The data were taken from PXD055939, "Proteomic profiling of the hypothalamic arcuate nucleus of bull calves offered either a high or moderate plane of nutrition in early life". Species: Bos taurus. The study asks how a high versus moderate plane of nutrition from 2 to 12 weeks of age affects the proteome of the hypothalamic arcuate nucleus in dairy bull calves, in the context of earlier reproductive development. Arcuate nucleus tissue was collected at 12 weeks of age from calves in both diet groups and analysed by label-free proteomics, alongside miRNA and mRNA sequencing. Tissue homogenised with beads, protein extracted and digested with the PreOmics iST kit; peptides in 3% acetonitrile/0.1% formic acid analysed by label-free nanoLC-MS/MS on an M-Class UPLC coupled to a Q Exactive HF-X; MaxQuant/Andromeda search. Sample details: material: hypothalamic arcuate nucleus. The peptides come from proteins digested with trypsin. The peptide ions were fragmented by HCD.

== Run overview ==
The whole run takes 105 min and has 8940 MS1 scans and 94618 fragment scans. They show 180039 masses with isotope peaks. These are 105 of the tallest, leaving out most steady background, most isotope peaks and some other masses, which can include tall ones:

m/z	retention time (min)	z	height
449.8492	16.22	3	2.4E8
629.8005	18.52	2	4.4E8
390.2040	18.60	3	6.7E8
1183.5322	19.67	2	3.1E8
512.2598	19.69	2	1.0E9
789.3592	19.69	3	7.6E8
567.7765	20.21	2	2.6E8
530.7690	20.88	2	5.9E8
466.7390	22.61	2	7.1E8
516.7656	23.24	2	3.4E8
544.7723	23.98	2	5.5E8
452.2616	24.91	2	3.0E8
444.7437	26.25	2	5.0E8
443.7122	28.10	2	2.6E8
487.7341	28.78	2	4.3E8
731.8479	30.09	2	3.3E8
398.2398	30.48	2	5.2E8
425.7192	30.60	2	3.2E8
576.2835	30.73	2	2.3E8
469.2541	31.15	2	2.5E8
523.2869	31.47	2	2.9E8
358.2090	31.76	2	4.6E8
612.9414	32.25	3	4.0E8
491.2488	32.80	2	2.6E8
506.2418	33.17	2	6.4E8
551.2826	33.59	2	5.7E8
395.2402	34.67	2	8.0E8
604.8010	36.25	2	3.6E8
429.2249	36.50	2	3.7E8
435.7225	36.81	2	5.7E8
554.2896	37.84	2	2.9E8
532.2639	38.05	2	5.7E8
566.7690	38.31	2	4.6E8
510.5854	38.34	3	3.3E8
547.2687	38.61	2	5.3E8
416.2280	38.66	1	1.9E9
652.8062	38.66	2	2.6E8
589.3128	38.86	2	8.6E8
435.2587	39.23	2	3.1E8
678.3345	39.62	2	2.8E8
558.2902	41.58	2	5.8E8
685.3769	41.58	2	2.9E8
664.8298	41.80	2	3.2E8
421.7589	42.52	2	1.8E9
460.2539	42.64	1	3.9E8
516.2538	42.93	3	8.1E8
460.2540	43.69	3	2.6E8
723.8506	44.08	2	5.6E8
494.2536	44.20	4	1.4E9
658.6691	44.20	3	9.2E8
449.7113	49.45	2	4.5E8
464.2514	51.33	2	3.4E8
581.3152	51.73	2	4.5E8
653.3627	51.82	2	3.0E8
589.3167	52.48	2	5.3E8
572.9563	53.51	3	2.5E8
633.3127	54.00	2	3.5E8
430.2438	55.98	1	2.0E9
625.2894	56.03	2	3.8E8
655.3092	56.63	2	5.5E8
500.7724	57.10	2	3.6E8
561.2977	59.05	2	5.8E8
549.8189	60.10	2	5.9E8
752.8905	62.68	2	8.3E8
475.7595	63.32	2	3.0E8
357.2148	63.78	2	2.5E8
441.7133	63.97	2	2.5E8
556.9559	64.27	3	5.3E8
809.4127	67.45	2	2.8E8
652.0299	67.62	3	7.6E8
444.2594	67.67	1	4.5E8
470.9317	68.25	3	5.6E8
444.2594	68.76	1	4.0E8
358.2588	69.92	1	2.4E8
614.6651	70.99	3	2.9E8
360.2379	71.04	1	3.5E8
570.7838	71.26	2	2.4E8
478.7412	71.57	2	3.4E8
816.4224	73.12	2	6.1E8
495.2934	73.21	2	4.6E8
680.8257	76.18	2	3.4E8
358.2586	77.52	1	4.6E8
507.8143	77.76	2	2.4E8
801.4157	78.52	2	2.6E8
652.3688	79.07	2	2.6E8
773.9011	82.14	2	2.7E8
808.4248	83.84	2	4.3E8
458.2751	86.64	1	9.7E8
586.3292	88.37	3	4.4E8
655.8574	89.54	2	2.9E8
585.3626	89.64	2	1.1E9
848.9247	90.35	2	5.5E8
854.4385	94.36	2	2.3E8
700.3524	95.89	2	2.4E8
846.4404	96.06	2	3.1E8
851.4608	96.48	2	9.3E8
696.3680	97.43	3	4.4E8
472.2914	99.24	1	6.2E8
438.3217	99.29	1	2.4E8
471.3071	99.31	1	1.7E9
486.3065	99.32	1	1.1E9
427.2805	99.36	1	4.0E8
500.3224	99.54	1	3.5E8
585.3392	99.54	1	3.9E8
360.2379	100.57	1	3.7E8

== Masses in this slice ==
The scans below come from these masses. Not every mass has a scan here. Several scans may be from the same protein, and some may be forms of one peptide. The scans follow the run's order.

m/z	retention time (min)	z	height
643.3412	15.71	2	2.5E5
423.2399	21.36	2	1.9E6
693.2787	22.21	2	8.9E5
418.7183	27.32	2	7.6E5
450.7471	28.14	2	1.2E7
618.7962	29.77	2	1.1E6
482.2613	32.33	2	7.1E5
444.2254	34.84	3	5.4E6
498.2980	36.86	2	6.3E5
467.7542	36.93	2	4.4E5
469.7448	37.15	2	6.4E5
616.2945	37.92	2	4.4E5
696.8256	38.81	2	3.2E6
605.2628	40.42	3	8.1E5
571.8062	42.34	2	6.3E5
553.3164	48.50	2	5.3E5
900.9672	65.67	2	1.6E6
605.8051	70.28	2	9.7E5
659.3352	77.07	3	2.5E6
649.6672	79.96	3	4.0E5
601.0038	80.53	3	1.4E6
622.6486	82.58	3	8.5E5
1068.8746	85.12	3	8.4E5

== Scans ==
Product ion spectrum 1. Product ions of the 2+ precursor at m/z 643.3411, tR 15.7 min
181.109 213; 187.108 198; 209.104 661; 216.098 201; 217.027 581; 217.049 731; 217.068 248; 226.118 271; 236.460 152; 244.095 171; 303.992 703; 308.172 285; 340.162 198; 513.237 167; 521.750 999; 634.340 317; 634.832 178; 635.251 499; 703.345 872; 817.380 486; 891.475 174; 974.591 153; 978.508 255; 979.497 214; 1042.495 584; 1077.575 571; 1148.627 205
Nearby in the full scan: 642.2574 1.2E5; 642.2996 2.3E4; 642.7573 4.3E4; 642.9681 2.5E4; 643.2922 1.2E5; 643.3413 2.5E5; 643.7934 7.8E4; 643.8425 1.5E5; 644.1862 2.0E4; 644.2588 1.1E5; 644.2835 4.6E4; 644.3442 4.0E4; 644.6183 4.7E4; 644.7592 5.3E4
Peak annotations:
* 181.109 = a2
* 209.104 = b2
* 634.340 = precursor-18^2
* 634.832 = precursor-17^2
* 1077.575 = y8
* 1148.627 = y9
Possible peptides:
1) HAHELM(+15.99)LKYK [low, 60%]
2) none of these [low, 40%]
Source protein: Syntaxin-binding protein 5-like (STXBP5L, F1N439), if the peptide is right

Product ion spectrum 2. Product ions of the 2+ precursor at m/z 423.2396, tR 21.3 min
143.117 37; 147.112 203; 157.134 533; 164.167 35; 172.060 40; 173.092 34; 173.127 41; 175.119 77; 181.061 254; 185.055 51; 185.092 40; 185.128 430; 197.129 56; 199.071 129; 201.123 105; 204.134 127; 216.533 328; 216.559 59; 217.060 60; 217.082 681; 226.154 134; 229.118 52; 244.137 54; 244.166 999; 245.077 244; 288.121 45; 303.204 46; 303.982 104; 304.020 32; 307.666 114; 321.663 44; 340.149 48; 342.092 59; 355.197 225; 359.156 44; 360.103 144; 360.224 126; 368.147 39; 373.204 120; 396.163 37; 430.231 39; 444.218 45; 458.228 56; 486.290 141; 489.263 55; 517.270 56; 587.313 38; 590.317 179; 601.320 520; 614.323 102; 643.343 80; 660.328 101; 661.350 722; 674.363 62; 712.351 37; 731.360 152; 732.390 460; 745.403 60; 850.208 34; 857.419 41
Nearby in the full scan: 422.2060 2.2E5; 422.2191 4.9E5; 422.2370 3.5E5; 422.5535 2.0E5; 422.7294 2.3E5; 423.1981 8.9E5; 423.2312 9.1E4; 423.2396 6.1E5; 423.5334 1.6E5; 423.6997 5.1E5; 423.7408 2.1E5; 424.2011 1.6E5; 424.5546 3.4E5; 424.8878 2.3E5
Peak annotations:
* 147.112 = y1
* 157.134 = a2
* 185.128 = b2
* 204.134 = y2
* 303.204 = y3
* 359.156 = internal ATEG
* 360.224 = y4
* 489.263 = y5
* 590.317 = y6
* 643.343 = y7-18
* 661.350 = y7
* 732.390 = y8
Possible peptides:
1) LAATEGVGK [high, 99%]
Source protein: WD repeat-containing protein 7 (WDR7, E1BEC1)

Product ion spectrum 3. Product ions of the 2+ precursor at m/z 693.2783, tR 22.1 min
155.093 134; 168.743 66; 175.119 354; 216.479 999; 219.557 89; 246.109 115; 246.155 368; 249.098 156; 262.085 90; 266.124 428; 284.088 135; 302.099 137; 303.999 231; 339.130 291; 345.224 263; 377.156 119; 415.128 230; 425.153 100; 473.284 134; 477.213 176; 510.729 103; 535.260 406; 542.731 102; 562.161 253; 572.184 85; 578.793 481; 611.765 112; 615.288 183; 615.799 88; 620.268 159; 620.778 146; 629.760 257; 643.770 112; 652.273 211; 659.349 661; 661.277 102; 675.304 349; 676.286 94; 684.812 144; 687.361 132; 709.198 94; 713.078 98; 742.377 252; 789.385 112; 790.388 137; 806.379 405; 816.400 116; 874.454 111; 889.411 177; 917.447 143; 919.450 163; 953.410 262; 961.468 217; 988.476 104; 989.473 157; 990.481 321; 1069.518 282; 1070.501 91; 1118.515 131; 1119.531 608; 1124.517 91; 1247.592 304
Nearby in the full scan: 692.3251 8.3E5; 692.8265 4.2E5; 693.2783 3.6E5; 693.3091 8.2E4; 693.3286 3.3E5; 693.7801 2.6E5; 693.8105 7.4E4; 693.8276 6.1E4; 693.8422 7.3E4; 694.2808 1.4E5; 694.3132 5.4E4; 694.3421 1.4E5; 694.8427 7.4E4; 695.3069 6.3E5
Peak annotations:
* 175.119 = y1
* 246.155 = y2
* 284.088 = b3-18
* 302.099 = b3
* 345.224 = y3
* 415.128 = b4-18
* 473.284 = y4
* 477.213 = y8^2
* 542.731 = y9^2
* 562.161 = b5-18
* 659.349 = y6
* 661.277 = precursor-64^2
* 709.198 = b6-18
* 806.379 = y7
* 953.410 = y8
Possible peptides:
1) EGDMM(+15.99)M(+15.99)GEQVAR [high, 99%]
Source protein: Prostaglandin reductase 1 (PTGR1, Q3SZJ4)

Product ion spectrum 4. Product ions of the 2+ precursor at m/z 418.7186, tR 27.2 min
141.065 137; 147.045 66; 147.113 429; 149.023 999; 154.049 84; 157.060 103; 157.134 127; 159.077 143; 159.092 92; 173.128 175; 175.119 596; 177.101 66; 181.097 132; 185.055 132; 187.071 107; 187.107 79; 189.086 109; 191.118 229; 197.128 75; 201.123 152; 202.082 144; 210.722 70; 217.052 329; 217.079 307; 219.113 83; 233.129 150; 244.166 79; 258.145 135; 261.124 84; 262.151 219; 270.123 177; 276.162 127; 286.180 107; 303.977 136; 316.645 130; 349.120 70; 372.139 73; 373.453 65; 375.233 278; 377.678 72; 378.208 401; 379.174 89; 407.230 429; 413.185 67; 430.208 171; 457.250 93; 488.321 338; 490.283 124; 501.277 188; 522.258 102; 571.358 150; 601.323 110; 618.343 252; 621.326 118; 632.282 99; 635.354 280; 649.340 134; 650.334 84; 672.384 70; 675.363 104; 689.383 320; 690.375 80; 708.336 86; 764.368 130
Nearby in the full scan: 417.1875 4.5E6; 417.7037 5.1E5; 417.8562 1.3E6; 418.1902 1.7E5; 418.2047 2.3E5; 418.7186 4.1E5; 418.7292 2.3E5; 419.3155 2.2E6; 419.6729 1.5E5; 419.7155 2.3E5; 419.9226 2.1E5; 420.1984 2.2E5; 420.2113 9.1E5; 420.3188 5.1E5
Peak annotations:
* 175.119 = y1
* 185.055 = b2-17
* 202.082 = b2
* 262.151 = y2
* 349.120 = b3
* 375.233 = y3
* 488.321 = y4
* 571.358 = y5-64
* 635.354 = y5
Possible peptides:
1) SNM(+15.99)LLSR [high, 99%]
Source protein: Glioblastoma amplified sequence (NIPSNAP2, Q3SWX4)

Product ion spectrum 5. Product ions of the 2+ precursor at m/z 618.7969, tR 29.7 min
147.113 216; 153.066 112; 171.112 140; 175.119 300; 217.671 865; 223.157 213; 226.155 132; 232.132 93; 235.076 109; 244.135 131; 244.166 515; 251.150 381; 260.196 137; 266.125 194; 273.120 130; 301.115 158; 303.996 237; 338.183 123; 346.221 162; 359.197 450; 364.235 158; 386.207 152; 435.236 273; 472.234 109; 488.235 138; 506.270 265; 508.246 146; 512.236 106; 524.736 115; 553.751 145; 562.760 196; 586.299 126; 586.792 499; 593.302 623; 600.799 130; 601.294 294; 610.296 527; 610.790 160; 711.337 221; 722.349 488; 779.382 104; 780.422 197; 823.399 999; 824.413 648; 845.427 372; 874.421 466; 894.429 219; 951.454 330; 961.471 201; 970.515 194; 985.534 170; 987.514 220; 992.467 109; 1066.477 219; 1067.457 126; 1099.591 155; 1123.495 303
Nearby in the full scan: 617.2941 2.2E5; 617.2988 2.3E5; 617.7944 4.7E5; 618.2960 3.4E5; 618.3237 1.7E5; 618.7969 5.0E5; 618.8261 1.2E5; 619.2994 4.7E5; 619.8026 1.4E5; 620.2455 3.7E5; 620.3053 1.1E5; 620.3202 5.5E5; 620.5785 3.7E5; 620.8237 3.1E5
Peak annotations:
* 171.112 = b2
* 175.119 = y1
* 301.115 = internal GDGA
* 338.183 = y2
* 435.236 = y3
* 506.270 = y4
* 524.736 = y10-18^2
* 593.302 = y5
* 722.349 = y6
* 823.399 = y7
* 894.429 = y8
* 951.454 = y9
* 1066.477 = y10
* 1123.495 = y11
Possible peptides:
1) LGDGATESAPYR [high, 99%]
Source protein: Mitochondrial uncoupling protein 4 (SLC25A27, A0AAA9TG98)

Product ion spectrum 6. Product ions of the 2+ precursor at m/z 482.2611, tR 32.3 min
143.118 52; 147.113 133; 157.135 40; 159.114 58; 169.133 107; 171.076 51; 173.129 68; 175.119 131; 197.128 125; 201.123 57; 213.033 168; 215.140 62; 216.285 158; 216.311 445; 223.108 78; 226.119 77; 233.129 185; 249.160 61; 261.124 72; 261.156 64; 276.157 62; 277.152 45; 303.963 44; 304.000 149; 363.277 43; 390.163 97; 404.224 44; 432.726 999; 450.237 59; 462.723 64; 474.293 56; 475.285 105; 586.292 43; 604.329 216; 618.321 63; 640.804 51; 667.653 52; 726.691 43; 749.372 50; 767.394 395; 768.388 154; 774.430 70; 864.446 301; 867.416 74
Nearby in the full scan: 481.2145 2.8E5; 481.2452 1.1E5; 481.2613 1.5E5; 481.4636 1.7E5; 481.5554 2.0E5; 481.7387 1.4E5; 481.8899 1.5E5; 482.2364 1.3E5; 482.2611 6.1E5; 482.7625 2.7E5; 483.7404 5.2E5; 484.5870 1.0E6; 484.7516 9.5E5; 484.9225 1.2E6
Peak annotations:
* 147.113 = y1
* 169.133 = a2
* 197.128 = b2
* 215.140 = internal TL
* 233.129 = internal PY-28
* 261.124 = internal PY
* 261.156 = y2
* 390.163 = internal PYE
* 432.726 = y7^2
* 475.285 = y4
* 604.329 = y5
* 767.394 = y6
* 864.446 = y7
Possible peptides:
1) VPYETLNK [high, 99%]
Source protein: E3 ubiquitin-protein transferase MAEA (MAEA, Q3MHJ2)

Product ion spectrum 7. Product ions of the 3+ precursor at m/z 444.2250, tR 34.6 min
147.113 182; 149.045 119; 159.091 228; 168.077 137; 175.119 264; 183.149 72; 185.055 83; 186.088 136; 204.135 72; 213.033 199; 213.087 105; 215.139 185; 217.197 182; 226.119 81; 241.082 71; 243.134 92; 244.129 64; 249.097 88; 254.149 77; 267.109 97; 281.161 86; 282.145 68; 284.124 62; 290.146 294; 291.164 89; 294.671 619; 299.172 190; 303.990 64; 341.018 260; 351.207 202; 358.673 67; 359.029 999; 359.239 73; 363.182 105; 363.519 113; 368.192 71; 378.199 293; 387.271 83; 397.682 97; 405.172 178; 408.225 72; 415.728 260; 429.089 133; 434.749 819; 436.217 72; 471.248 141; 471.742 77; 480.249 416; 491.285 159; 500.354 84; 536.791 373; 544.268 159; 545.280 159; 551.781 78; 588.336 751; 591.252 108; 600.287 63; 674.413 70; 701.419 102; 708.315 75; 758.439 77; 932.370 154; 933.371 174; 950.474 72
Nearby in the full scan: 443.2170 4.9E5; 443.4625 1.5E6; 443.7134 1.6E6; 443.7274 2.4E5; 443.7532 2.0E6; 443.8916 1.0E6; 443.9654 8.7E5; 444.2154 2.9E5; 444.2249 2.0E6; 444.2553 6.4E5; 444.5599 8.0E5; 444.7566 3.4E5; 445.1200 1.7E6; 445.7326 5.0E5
Peak annotations:
* 175.119 = y1
* 241.082 = b2-18
* 351.207 = y6^2
* 359.239 = y3
* 415.728 = y7^2
* 471.248 = y8-18^2
* 480.249 = y8^2
* 536.791 = y9^2
Possible peptides:
1) EELEEARDIAR [high, 99%]
Source protein: Eukaryotic translation initiation factor 4 gamma 1 (EIF4G1, F1MX04)

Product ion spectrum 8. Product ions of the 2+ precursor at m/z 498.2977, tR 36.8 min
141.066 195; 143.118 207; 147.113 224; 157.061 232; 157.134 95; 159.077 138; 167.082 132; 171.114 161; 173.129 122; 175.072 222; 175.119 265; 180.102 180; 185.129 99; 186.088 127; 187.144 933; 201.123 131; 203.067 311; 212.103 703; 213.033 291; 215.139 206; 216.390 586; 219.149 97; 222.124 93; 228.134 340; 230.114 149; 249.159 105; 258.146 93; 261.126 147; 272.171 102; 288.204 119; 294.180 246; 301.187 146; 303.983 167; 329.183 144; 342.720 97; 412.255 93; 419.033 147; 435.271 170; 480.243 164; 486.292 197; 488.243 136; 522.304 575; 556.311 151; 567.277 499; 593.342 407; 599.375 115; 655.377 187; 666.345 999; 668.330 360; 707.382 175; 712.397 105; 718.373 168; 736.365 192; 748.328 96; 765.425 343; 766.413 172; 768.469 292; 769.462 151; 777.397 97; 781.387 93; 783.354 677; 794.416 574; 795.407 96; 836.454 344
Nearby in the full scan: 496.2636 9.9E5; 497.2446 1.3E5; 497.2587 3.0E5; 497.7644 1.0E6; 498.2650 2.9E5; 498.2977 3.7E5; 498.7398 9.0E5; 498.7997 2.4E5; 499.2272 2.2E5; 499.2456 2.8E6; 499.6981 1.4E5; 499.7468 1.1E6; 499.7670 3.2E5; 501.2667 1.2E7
Peak annotations:
* 147.113 = y1
* 201.123 = y2-17
* 228.134 = b2
* 412.255 = y4
* 556.311 = y6
* 655.377 = y7
* 768.469 = y8
Possible peptides:
1) VQLVSGPPAK [fairly high, 90%]
Source protein: Structural maintenance of chromosomes flexible hinge domain-containing protein 1 (SMCHD1, A0AAA9RTW0)
Probable co-eluting peptide: GTAVVSGEFK, 2+, precursor 497.76. Ions: b2 159.077, b3 230.114, y2 294.180, b4 329.183, y4 480.243, y5 567.277, y6 666.345, y8 836.454

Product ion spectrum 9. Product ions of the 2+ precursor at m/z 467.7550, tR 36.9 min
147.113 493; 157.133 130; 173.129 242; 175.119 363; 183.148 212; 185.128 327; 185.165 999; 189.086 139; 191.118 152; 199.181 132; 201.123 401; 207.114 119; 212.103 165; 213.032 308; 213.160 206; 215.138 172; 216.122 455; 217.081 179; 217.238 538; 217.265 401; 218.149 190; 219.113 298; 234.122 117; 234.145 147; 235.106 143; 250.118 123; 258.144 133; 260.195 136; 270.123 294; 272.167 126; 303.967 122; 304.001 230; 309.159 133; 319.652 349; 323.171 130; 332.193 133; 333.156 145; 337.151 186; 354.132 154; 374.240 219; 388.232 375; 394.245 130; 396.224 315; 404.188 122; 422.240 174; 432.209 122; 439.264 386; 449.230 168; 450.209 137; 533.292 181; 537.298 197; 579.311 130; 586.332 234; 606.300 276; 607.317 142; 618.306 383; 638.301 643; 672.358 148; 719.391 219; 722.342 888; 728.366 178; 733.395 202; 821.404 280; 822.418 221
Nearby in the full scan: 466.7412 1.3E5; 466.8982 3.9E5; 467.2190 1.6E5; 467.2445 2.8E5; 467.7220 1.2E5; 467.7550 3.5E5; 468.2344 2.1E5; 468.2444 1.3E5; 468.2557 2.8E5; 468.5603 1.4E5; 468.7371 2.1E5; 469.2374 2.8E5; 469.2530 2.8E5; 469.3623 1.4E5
Peak annotations:
* 147.113 = y1
* 185.165 = a2
* 201.123 = y2-17
* 213.160 = b2
* 218.149 = y2
* 332.193 = y3
* 607.317 = y5
* 722.342 = y6
* 821.404 = y7
Possible peptides:
1) LVDFQNAK [high, 99%]
Source protein: Serpin family I member 2 (SERPINI2, A0AAF6DLT3)

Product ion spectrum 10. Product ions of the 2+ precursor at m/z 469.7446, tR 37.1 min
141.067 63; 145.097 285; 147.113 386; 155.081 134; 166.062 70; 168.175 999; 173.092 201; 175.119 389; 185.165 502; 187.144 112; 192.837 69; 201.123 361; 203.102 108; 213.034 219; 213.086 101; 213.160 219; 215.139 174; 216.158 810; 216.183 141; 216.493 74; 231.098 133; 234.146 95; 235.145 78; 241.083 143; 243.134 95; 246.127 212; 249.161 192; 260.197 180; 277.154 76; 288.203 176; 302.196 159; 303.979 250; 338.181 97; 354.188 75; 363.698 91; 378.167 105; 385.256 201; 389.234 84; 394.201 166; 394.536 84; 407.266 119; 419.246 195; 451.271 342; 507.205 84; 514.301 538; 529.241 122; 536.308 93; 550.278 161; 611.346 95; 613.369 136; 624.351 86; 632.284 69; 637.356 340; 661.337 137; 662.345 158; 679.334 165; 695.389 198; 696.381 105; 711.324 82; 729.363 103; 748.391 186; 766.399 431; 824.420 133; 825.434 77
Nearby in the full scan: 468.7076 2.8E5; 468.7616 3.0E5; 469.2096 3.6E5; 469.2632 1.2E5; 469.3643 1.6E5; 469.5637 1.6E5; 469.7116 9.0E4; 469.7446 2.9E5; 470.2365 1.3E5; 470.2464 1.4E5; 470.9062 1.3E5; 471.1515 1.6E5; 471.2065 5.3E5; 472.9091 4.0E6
Peak annotations:
* 145.097 = a2
* 147.113 = y1
* 155.081 = b2-18
* 173.092 = b2
* 260.197 = y2
* 407.266 = y3
* 536.308 = y4
* 637.356 = y5
* 748.391 = y6-18
* 766.399 = y6
Possible peptides:
1) ATETEFIK [high, 99%]
Source protein: Testis expressed 2 (TEX2, F1MJA6)

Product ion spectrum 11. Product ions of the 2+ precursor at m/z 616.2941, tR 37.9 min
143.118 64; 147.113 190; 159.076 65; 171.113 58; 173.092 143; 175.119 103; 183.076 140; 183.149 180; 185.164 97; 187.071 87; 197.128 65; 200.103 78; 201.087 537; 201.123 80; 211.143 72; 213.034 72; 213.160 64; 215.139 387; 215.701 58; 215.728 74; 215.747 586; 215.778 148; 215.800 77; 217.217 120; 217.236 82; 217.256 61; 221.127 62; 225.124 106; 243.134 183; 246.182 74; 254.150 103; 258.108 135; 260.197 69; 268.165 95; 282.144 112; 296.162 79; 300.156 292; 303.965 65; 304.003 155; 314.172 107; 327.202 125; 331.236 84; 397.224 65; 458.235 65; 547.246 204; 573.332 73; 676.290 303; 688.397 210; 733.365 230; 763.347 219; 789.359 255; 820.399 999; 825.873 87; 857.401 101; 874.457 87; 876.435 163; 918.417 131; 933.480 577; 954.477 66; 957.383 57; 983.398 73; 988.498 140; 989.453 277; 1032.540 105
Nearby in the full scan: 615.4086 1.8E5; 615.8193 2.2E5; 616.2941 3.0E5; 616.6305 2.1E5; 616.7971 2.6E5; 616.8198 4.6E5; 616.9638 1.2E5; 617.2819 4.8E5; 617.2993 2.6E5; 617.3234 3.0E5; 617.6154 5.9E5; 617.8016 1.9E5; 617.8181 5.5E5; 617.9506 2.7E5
Peak annotations:
* 175.119 = y1
* 215.139 = a2
* 225.124 = b2-18
* 243.134 = b2
* 296.162 = b3-18
* 314.172 = b3
* 547.246 = y4
* 676.290 = y5
* 918.417 = y7
* 989.453 = y8
Possible peptides:
1) ELAELEEENR [high, 99%]
Source protein: Sperm antigen with calponin homology and coiled-coil domains 1 (SPECC1, A0AAA9SIC7)

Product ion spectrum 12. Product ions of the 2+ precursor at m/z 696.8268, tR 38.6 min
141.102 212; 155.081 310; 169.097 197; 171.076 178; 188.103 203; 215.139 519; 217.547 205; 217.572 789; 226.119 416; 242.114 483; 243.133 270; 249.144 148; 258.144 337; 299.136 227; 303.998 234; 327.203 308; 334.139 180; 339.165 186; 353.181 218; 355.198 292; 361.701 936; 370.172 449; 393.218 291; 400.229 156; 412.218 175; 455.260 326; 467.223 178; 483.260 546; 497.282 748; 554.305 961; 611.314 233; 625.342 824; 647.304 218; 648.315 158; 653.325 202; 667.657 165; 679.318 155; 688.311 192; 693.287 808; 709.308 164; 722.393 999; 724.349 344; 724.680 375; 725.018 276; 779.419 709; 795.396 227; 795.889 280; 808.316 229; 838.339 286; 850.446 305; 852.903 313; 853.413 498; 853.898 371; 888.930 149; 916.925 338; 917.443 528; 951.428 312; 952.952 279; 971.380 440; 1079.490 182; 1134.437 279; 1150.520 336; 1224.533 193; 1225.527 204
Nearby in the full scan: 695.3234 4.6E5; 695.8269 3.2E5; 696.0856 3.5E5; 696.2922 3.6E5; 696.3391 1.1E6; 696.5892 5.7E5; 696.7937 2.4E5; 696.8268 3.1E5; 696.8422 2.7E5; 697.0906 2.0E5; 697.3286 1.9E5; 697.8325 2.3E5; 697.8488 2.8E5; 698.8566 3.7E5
Peak annotations:
* 215.139 = a2
* 243.133 = b2
* 353.181 = b4-18
* 688.311 = precursor-17^2
* 709.308 = y7
* 838.339 = y8
* 951.428 = y9
* 1079.490 = y11
* 1150.520 = y12
Possible peptides:
1) EIAGALESASSDDK [fairly high, 90%]
Source protein: AT-hook containing transcription factor 1 (AHCTF1, A0ABI0NZI5)
Probable co-eluting peptide: SGIYYDPDC(+57.02)SSK, 2+, precursor 696.29. Ions: b3 258.144, y6 693.287, y7 808.316, y8 971.380, y9 1134.437

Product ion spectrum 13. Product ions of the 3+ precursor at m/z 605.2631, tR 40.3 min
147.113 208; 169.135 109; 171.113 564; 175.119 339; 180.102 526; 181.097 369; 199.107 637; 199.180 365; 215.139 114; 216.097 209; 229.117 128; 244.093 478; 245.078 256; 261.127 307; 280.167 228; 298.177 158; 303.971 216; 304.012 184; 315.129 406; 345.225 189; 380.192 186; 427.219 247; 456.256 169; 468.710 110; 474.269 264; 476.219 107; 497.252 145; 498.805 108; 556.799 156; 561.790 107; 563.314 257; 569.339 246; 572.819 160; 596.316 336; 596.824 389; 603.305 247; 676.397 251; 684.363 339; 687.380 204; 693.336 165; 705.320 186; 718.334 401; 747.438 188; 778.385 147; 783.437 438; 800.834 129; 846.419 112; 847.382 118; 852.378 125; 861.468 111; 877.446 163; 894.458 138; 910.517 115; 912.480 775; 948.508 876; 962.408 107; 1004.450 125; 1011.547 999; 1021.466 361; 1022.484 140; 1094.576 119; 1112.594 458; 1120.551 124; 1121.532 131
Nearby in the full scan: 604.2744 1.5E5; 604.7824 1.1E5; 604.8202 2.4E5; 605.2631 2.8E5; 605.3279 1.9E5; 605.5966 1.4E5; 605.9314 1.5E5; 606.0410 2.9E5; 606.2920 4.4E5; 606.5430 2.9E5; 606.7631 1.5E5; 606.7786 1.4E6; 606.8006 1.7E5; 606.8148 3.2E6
Peak annotations:
* 175.119 = y1
* 345.225 = y3
* 380.192 = b3
* 456.256 = y4-18
* 474.269 = y4
* 603.305 = y5
* 705.320 = b6-18
* 718.334 = y6
* 847.382 = y7
* 852.378 = b7
* 962.408 = y8
Possible peptides:
1) EHLLDDEDEDEEAVR [fairly high, 90%]
Source protein: WD repeat-containing protein 7 (WDR7, E1BEC1)
Probable co-eluting peptide: LM(+15.99)SNALSTVTR, 2+, precursor 604.82. Ions: b2 261.127, y5 563.314, y6 676.397, y7 747.438, y9 948.508

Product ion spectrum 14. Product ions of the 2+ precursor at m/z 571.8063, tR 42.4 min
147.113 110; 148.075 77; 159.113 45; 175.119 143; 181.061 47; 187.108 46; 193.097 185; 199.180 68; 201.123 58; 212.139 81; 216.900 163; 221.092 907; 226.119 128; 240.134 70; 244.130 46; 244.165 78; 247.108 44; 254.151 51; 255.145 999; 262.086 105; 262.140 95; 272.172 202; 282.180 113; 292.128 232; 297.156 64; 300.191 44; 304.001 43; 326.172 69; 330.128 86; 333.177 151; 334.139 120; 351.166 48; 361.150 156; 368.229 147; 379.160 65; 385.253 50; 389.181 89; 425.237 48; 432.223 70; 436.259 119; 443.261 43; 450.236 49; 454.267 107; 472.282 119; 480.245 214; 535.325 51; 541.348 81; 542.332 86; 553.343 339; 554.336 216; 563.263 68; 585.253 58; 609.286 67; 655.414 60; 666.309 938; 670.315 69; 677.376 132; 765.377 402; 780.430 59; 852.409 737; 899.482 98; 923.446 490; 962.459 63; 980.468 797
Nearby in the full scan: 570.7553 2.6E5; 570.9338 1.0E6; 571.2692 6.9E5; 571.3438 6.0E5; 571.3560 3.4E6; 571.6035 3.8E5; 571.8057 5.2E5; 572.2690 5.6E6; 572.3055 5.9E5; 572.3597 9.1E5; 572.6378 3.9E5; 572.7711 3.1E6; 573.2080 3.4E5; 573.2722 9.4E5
Peak annotations:
* 147.113 = y1
* 226.119 = b3-18
* 244.130 = b3
* 244.165 = y2
* 443.261 = y4
* 542.332 = y5
* 655.414 = y6
* 899.482 = y8
Possible peptides:
1) GSVDELVAQPK [fairly high, 90%]
Source protein: Testis expressed 2 (TEX2, F1MJA6)
Probable co-eluting peptide: YGASVGEFADK, 2+, precursor 572.27. Ions: b2 221.092, y2 262.140, b3 292.128, y3 333.177, b4 379.160, y4 480.245, y5 609.286, y6 666.309, y7 765.377, y8 852.409, y9 923.446, y10 980.468

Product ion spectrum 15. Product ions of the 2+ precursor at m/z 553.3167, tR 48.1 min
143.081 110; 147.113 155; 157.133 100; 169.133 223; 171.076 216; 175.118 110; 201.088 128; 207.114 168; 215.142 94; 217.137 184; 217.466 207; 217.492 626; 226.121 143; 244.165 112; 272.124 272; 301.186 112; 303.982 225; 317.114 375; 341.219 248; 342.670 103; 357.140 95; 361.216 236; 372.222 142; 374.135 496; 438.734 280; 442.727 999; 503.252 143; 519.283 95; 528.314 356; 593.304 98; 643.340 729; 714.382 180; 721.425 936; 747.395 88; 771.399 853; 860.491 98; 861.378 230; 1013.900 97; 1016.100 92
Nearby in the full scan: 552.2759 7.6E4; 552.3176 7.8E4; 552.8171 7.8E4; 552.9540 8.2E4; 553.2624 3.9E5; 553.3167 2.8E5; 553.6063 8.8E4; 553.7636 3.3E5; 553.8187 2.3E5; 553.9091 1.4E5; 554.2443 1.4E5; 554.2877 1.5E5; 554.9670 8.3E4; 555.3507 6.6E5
Peak annotations:
* 147.113 = y1
* 201.088 = b2
* 244.165 = y2
* 272.124 = b3
* 341.219 = y3
* 361.216 = y7^2
* 721.425 = y7
* 747.395 = b8-18
Possible peptides:
1) EAALPPVSPPK [high, 99%]
Source protein: Eukaryotic translation initiation factor 4 gamma 1 (EIF4G1, F1MX04)

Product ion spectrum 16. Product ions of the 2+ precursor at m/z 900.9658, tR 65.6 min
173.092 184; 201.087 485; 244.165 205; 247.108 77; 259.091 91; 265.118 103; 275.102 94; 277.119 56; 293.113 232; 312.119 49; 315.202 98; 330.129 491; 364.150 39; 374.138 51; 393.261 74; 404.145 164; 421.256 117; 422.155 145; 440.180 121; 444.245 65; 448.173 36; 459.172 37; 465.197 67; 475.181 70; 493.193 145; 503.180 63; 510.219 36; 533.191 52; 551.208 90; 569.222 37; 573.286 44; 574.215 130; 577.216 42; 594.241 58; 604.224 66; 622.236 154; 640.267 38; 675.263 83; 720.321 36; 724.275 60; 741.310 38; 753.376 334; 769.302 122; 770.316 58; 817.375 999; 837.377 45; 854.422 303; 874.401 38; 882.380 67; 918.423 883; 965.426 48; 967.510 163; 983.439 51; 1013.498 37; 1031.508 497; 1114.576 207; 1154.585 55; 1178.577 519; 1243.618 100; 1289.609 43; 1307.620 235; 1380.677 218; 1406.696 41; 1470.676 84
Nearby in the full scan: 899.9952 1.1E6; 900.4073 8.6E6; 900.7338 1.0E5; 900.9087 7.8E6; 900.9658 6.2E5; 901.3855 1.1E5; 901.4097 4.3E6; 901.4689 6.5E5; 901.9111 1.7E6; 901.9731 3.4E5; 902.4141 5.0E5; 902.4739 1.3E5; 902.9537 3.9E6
Peak annotations: no assignments
Possible peptides: no peptide assigned
Some peaks fit a peptide that may have been co-isolated: AEEYEFLTPM(+15.99)EEAPK, 2+, precursor 900.41. Ions: b2 201.087, y2 244.165, y3 315.202, b3 330.129, y4 444.245, b4 493.193, y5 573.286, b5 622.236, y6 720.321, b6 769.302, y7 817.375, y8 918.423, b8 983.439, y9 1031.508, y10 1178.577, y11 1307.620, y12 1470.676

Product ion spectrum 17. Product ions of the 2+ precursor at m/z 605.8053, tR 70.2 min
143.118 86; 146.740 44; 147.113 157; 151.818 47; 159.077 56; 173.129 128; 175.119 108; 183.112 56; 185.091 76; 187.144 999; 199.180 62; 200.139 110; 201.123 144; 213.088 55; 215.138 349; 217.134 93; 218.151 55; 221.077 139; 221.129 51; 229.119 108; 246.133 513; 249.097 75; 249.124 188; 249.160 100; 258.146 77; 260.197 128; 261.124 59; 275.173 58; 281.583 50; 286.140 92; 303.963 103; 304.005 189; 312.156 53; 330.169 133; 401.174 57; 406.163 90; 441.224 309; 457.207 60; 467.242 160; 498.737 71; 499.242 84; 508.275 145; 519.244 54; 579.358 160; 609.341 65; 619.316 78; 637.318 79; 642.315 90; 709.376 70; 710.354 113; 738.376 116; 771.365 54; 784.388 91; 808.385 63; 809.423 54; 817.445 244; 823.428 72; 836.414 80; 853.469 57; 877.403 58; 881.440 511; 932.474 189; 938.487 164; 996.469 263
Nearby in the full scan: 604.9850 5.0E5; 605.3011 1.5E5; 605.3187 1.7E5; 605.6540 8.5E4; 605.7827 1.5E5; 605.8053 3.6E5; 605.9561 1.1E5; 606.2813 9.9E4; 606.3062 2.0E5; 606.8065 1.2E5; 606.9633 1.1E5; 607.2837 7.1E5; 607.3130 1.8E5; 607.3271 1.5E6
Peak annotations:
* 147.113 = y1
* 187.144 = a2
* 215.138 = b2
* 260.197 = y2
* 312.156 = b3-18
* 330.169 = b3
* 441.224 = y7^2
* 498.737 = y8^2
* 499.242 = y8^2+i
* 508.275 = y4
* 619.316 = y5-18
* 637.318 = y5
* 784.388 = y6
* 817.445 = y7-64
* 881.440 = y7
* 932.474 = y8-64
* 996.469 = y8
Possible peptides:
1) TLDPFETM(+15.99)LK [high, 99%]
Source protein: Cytochrome P450 20A1 (CYP20A1, Q5E980)

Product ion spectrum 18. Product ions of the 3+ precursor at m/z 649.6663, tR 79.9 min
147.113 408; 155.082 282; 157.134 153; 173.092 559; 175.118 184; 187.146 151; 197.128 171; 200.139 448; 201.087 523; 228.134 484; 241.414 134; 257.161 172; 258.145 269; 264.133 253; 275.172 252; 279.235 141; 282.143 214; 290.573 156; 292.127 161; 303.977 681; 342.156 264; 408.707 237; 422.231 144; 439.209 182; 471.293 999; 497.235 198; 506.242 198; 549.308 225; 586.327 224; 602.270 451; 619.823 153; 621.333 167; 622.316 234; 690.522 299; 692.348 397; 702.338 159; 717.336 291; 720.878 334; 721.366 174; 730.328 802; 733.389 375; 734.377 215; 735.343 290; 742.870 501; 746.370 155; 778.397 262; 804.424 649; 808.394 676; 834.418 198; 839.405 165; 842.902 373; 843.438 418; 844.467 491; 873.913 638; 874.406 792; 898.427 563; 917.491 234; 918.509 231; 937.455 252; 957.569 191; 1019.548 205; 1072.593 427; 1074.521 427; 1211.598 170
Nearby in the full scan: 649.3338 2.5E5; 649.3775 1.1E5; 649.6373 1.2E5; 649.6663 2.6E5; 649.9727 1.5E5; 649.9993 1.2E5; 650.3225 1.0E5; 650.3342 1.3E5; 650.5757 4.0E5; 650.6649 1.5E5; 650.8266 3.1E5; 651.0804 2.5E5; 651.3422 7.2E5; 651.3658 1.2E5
Peak annotations:
* 147.113 = y1
* 257.161 = y2-18
* 258.145 = y2-17
* 275.172 = y2
* 342.156 = b3
* 439.209 = b4
* 471.293 = y4
* 506.242 = b9-18^2
* 602.270 = b5
* 702.338 = a6
* 730.328 = b6
* 733.389 = y6
* 804.424 = y7
Possible peptides:
1) HGFPYQPTTLAFDPVQK isolated at M+1 [high, 99%]
Source protein: Syntaxin-binding protein 5-like (STXBP5L, F1N439)

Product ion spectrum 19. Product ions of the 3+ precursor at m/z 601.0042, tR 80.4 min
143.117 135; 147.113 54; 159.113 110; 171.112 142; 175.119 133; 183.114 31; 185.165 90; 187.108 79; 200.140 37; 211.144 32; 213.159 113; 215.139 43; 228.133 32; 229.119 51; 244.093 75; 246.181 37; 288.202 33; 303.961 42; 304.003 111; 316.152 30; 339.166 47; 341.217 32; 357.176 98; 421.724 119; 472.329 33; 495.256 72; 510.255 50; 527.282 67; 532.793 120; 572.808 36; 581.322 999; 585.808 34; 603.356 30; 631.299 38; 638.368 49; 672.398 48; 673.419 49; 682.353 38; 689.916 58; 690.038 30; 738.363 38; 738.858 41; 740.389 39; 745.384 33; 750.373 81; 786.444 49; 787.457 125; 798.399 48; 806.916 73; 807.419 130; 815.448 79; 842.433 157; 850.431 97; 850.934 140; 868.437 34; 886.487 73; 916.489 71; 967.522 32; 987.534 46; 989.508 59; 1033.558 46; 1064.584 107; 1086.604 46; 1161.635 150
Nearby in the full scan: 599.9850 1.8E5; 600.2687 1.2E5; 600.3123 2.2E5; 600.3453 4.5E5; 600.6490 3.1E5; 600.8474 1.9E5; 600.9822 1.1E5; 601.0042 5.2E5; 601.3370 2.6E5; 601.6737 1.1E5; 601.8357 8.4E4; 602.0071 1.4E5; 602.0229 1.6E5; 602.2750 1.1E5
Peak annotations:
* 143.117 = a2
* 171.112 = b2
* 175.119 = y1
* 339.166 = internal ENL-18
* 341.217 = internal NLI
* 357.176 = internal ENL
* 510.255 = b5-17
* 527.282 = b5
* 532.793 = y9^2
* 572.808 = y10-17^2
* 581.322 = y10^2
* 967.522 = y8
* 1064.584 = y9
* 1161.635 = y10
Possible peptides:
1) AVENLIPPVQHSLLDR [fairly high, 90%]
Source protein: WD repeat-containing protein 7 (WDR7, E1BEC1)

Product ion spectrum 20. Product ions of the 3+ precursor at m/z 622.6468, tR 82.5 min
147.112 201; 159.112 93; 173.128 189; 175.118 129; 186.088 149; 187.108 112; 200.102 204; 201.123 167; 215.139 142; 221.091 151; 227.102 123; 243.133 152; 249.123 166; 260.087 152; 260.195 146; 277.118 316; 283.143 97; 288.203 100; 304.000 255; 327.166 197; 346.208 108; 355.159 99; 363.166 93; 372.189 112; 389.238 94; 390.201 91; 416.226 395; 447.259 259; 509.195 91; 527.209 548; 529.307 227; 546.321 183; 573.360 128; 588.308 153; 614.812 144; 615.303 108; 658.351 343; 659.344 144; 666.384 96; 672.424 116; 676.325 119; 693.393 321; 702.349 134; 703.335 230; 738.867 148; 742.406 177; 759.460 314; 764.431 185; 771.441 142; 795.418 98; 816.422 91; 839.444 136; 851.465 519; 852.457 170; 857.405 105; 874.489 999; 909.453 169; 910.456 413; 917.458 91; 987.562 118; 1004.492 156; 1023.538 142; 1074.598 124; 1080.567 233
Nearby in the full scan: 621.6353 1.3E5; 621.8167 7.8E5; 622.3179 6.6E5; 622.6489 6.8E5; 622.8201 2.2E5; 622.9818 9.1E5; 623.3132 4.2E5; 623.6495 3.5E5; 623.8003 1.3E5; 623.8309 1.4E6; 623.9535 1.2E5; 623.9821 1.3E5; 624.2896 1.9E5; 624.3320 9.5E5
Peak annotations:
* 147.112 = y1
* 249.123 = a2
* 277.118 = b2
* 346.208 = y3
* 372.189 = b3-18
* 390.201 = b3
* 447.259 = y4
* 527.209 = internal PEGQD
* 529.307 = y5-17
* 546.321 = y5
* 588.308 = y11-18^2
* 693.393 = y6
* 738.867 = y14^2
* 764.431 = y7
* 795.418 = y15^2
* 851.465 = y8
Possible peptides:
1) EFLPEGQDVSAFVTAQK [high, 99%]
Source protein: Eukaryotic translation initiation factor 4 gamma 1 (EIF4G1, F1MX04)

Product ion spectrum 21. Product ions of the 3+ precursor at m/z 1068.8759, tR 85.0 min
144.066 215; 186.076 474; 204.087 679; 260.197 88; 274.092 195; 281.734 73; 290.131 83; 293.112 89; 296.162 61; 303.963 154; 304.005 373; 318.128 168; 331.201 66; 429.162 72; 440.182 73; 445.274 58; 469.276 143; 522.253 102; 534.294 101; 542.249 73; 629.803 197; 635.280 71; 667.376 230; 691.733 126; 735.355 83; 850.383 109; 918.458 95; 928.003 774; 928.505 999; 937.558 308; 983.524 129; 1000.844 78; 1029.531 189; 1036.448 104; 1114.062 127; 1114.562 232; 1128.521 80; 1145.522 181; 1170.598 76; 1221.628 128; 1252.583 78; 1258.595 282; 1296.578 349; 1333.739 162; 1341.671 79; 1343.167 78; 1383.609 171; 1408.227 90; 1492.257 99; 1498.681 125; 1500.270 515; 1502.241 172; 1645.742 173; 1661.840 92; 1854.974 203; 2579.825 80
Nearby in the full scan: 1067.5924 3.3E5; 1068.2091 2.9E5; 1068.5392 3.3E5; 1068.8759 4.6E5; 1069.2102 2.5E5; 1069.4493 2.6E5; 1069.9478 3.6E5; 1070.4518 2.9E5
Peak annotations: no assignments
Possible peptides: no reliable match

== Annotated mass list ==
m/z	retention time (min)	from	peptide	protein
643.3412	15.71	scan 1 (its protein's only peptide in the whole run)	HAHELM(+15.99)LKYK (uncertain)	STXBP5L, if the peptide is right (rests on one peptide)
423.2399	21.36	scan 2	LAATEGVGK	WDR7
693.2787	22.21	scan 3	EGDMM(+15.99)M(+15.99)GEQVAR	PTGR1
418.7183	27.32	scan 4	SNM(+15.99)LLSR	NIPSNAP2
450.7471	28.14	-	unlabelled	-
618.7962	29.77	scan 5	LGDGATESAPYR	SLC25A27
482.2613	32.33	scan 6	VPYETLNK	MAEA
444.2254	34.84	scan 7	EELEEARDIAR	EIF4G1
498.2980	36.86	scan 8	VQLVSGPPAK	SMCHD1
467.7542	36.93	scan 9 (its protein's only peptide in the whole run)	LVDFQNAK	SERPINI2 (rests on one peptide)
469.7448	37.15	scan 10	ATETEFIK	TEX2
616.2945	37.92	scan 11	ELAELEEENR	SPECC1
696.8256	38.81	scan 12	EIAGALESASSDDK	AHCTF1
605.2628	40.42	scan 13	EHLLDDEDEDEEAVR	WDR7
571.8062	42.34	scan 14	GSVDELVAQPK	TEX2
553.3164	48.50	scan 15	EAALPPVSPPK	EIF4G1
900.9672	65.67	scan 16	unlabelled	-
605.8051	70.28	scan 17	TLDPFETM(+15.99)LK	CYP20A1
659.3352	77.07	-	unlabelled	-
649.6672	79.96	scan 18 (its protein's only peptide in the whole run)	HGFPYQPTTLAFDPVQK isolated at M+1	STXBP5L (rests on one peptide)
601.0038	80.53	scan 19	AVENLIPPVQHSLLDR	WDR7
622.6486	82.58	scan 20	EFLPEGQDVSAFVTAQK	EIF4G1
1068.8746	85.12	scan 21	unlabelled	-

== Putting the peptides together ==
- Scans 2, 13 and 19: 3 peptides of WD repeat-containing protein 7 (WDR7, E1BEC1). These scans cover residues 303-318, 756-770 and 869-877 of its 1490 residues.
- Scans 7, 15 and 20: 3 peptides of Eukaryotic translation initiation factor 4 gamma 1 (EIF4G1, F1MX04). These scans cover residues 889-899, 1231-1241 and 1412-1428 of its 1607 residues.
- Scans 10 and 14: 2 peptides of Testis expressed 2 (TEX2, F1MJA6). These scans cover residues 751-761 and 1004-1011 of its 1128 residues.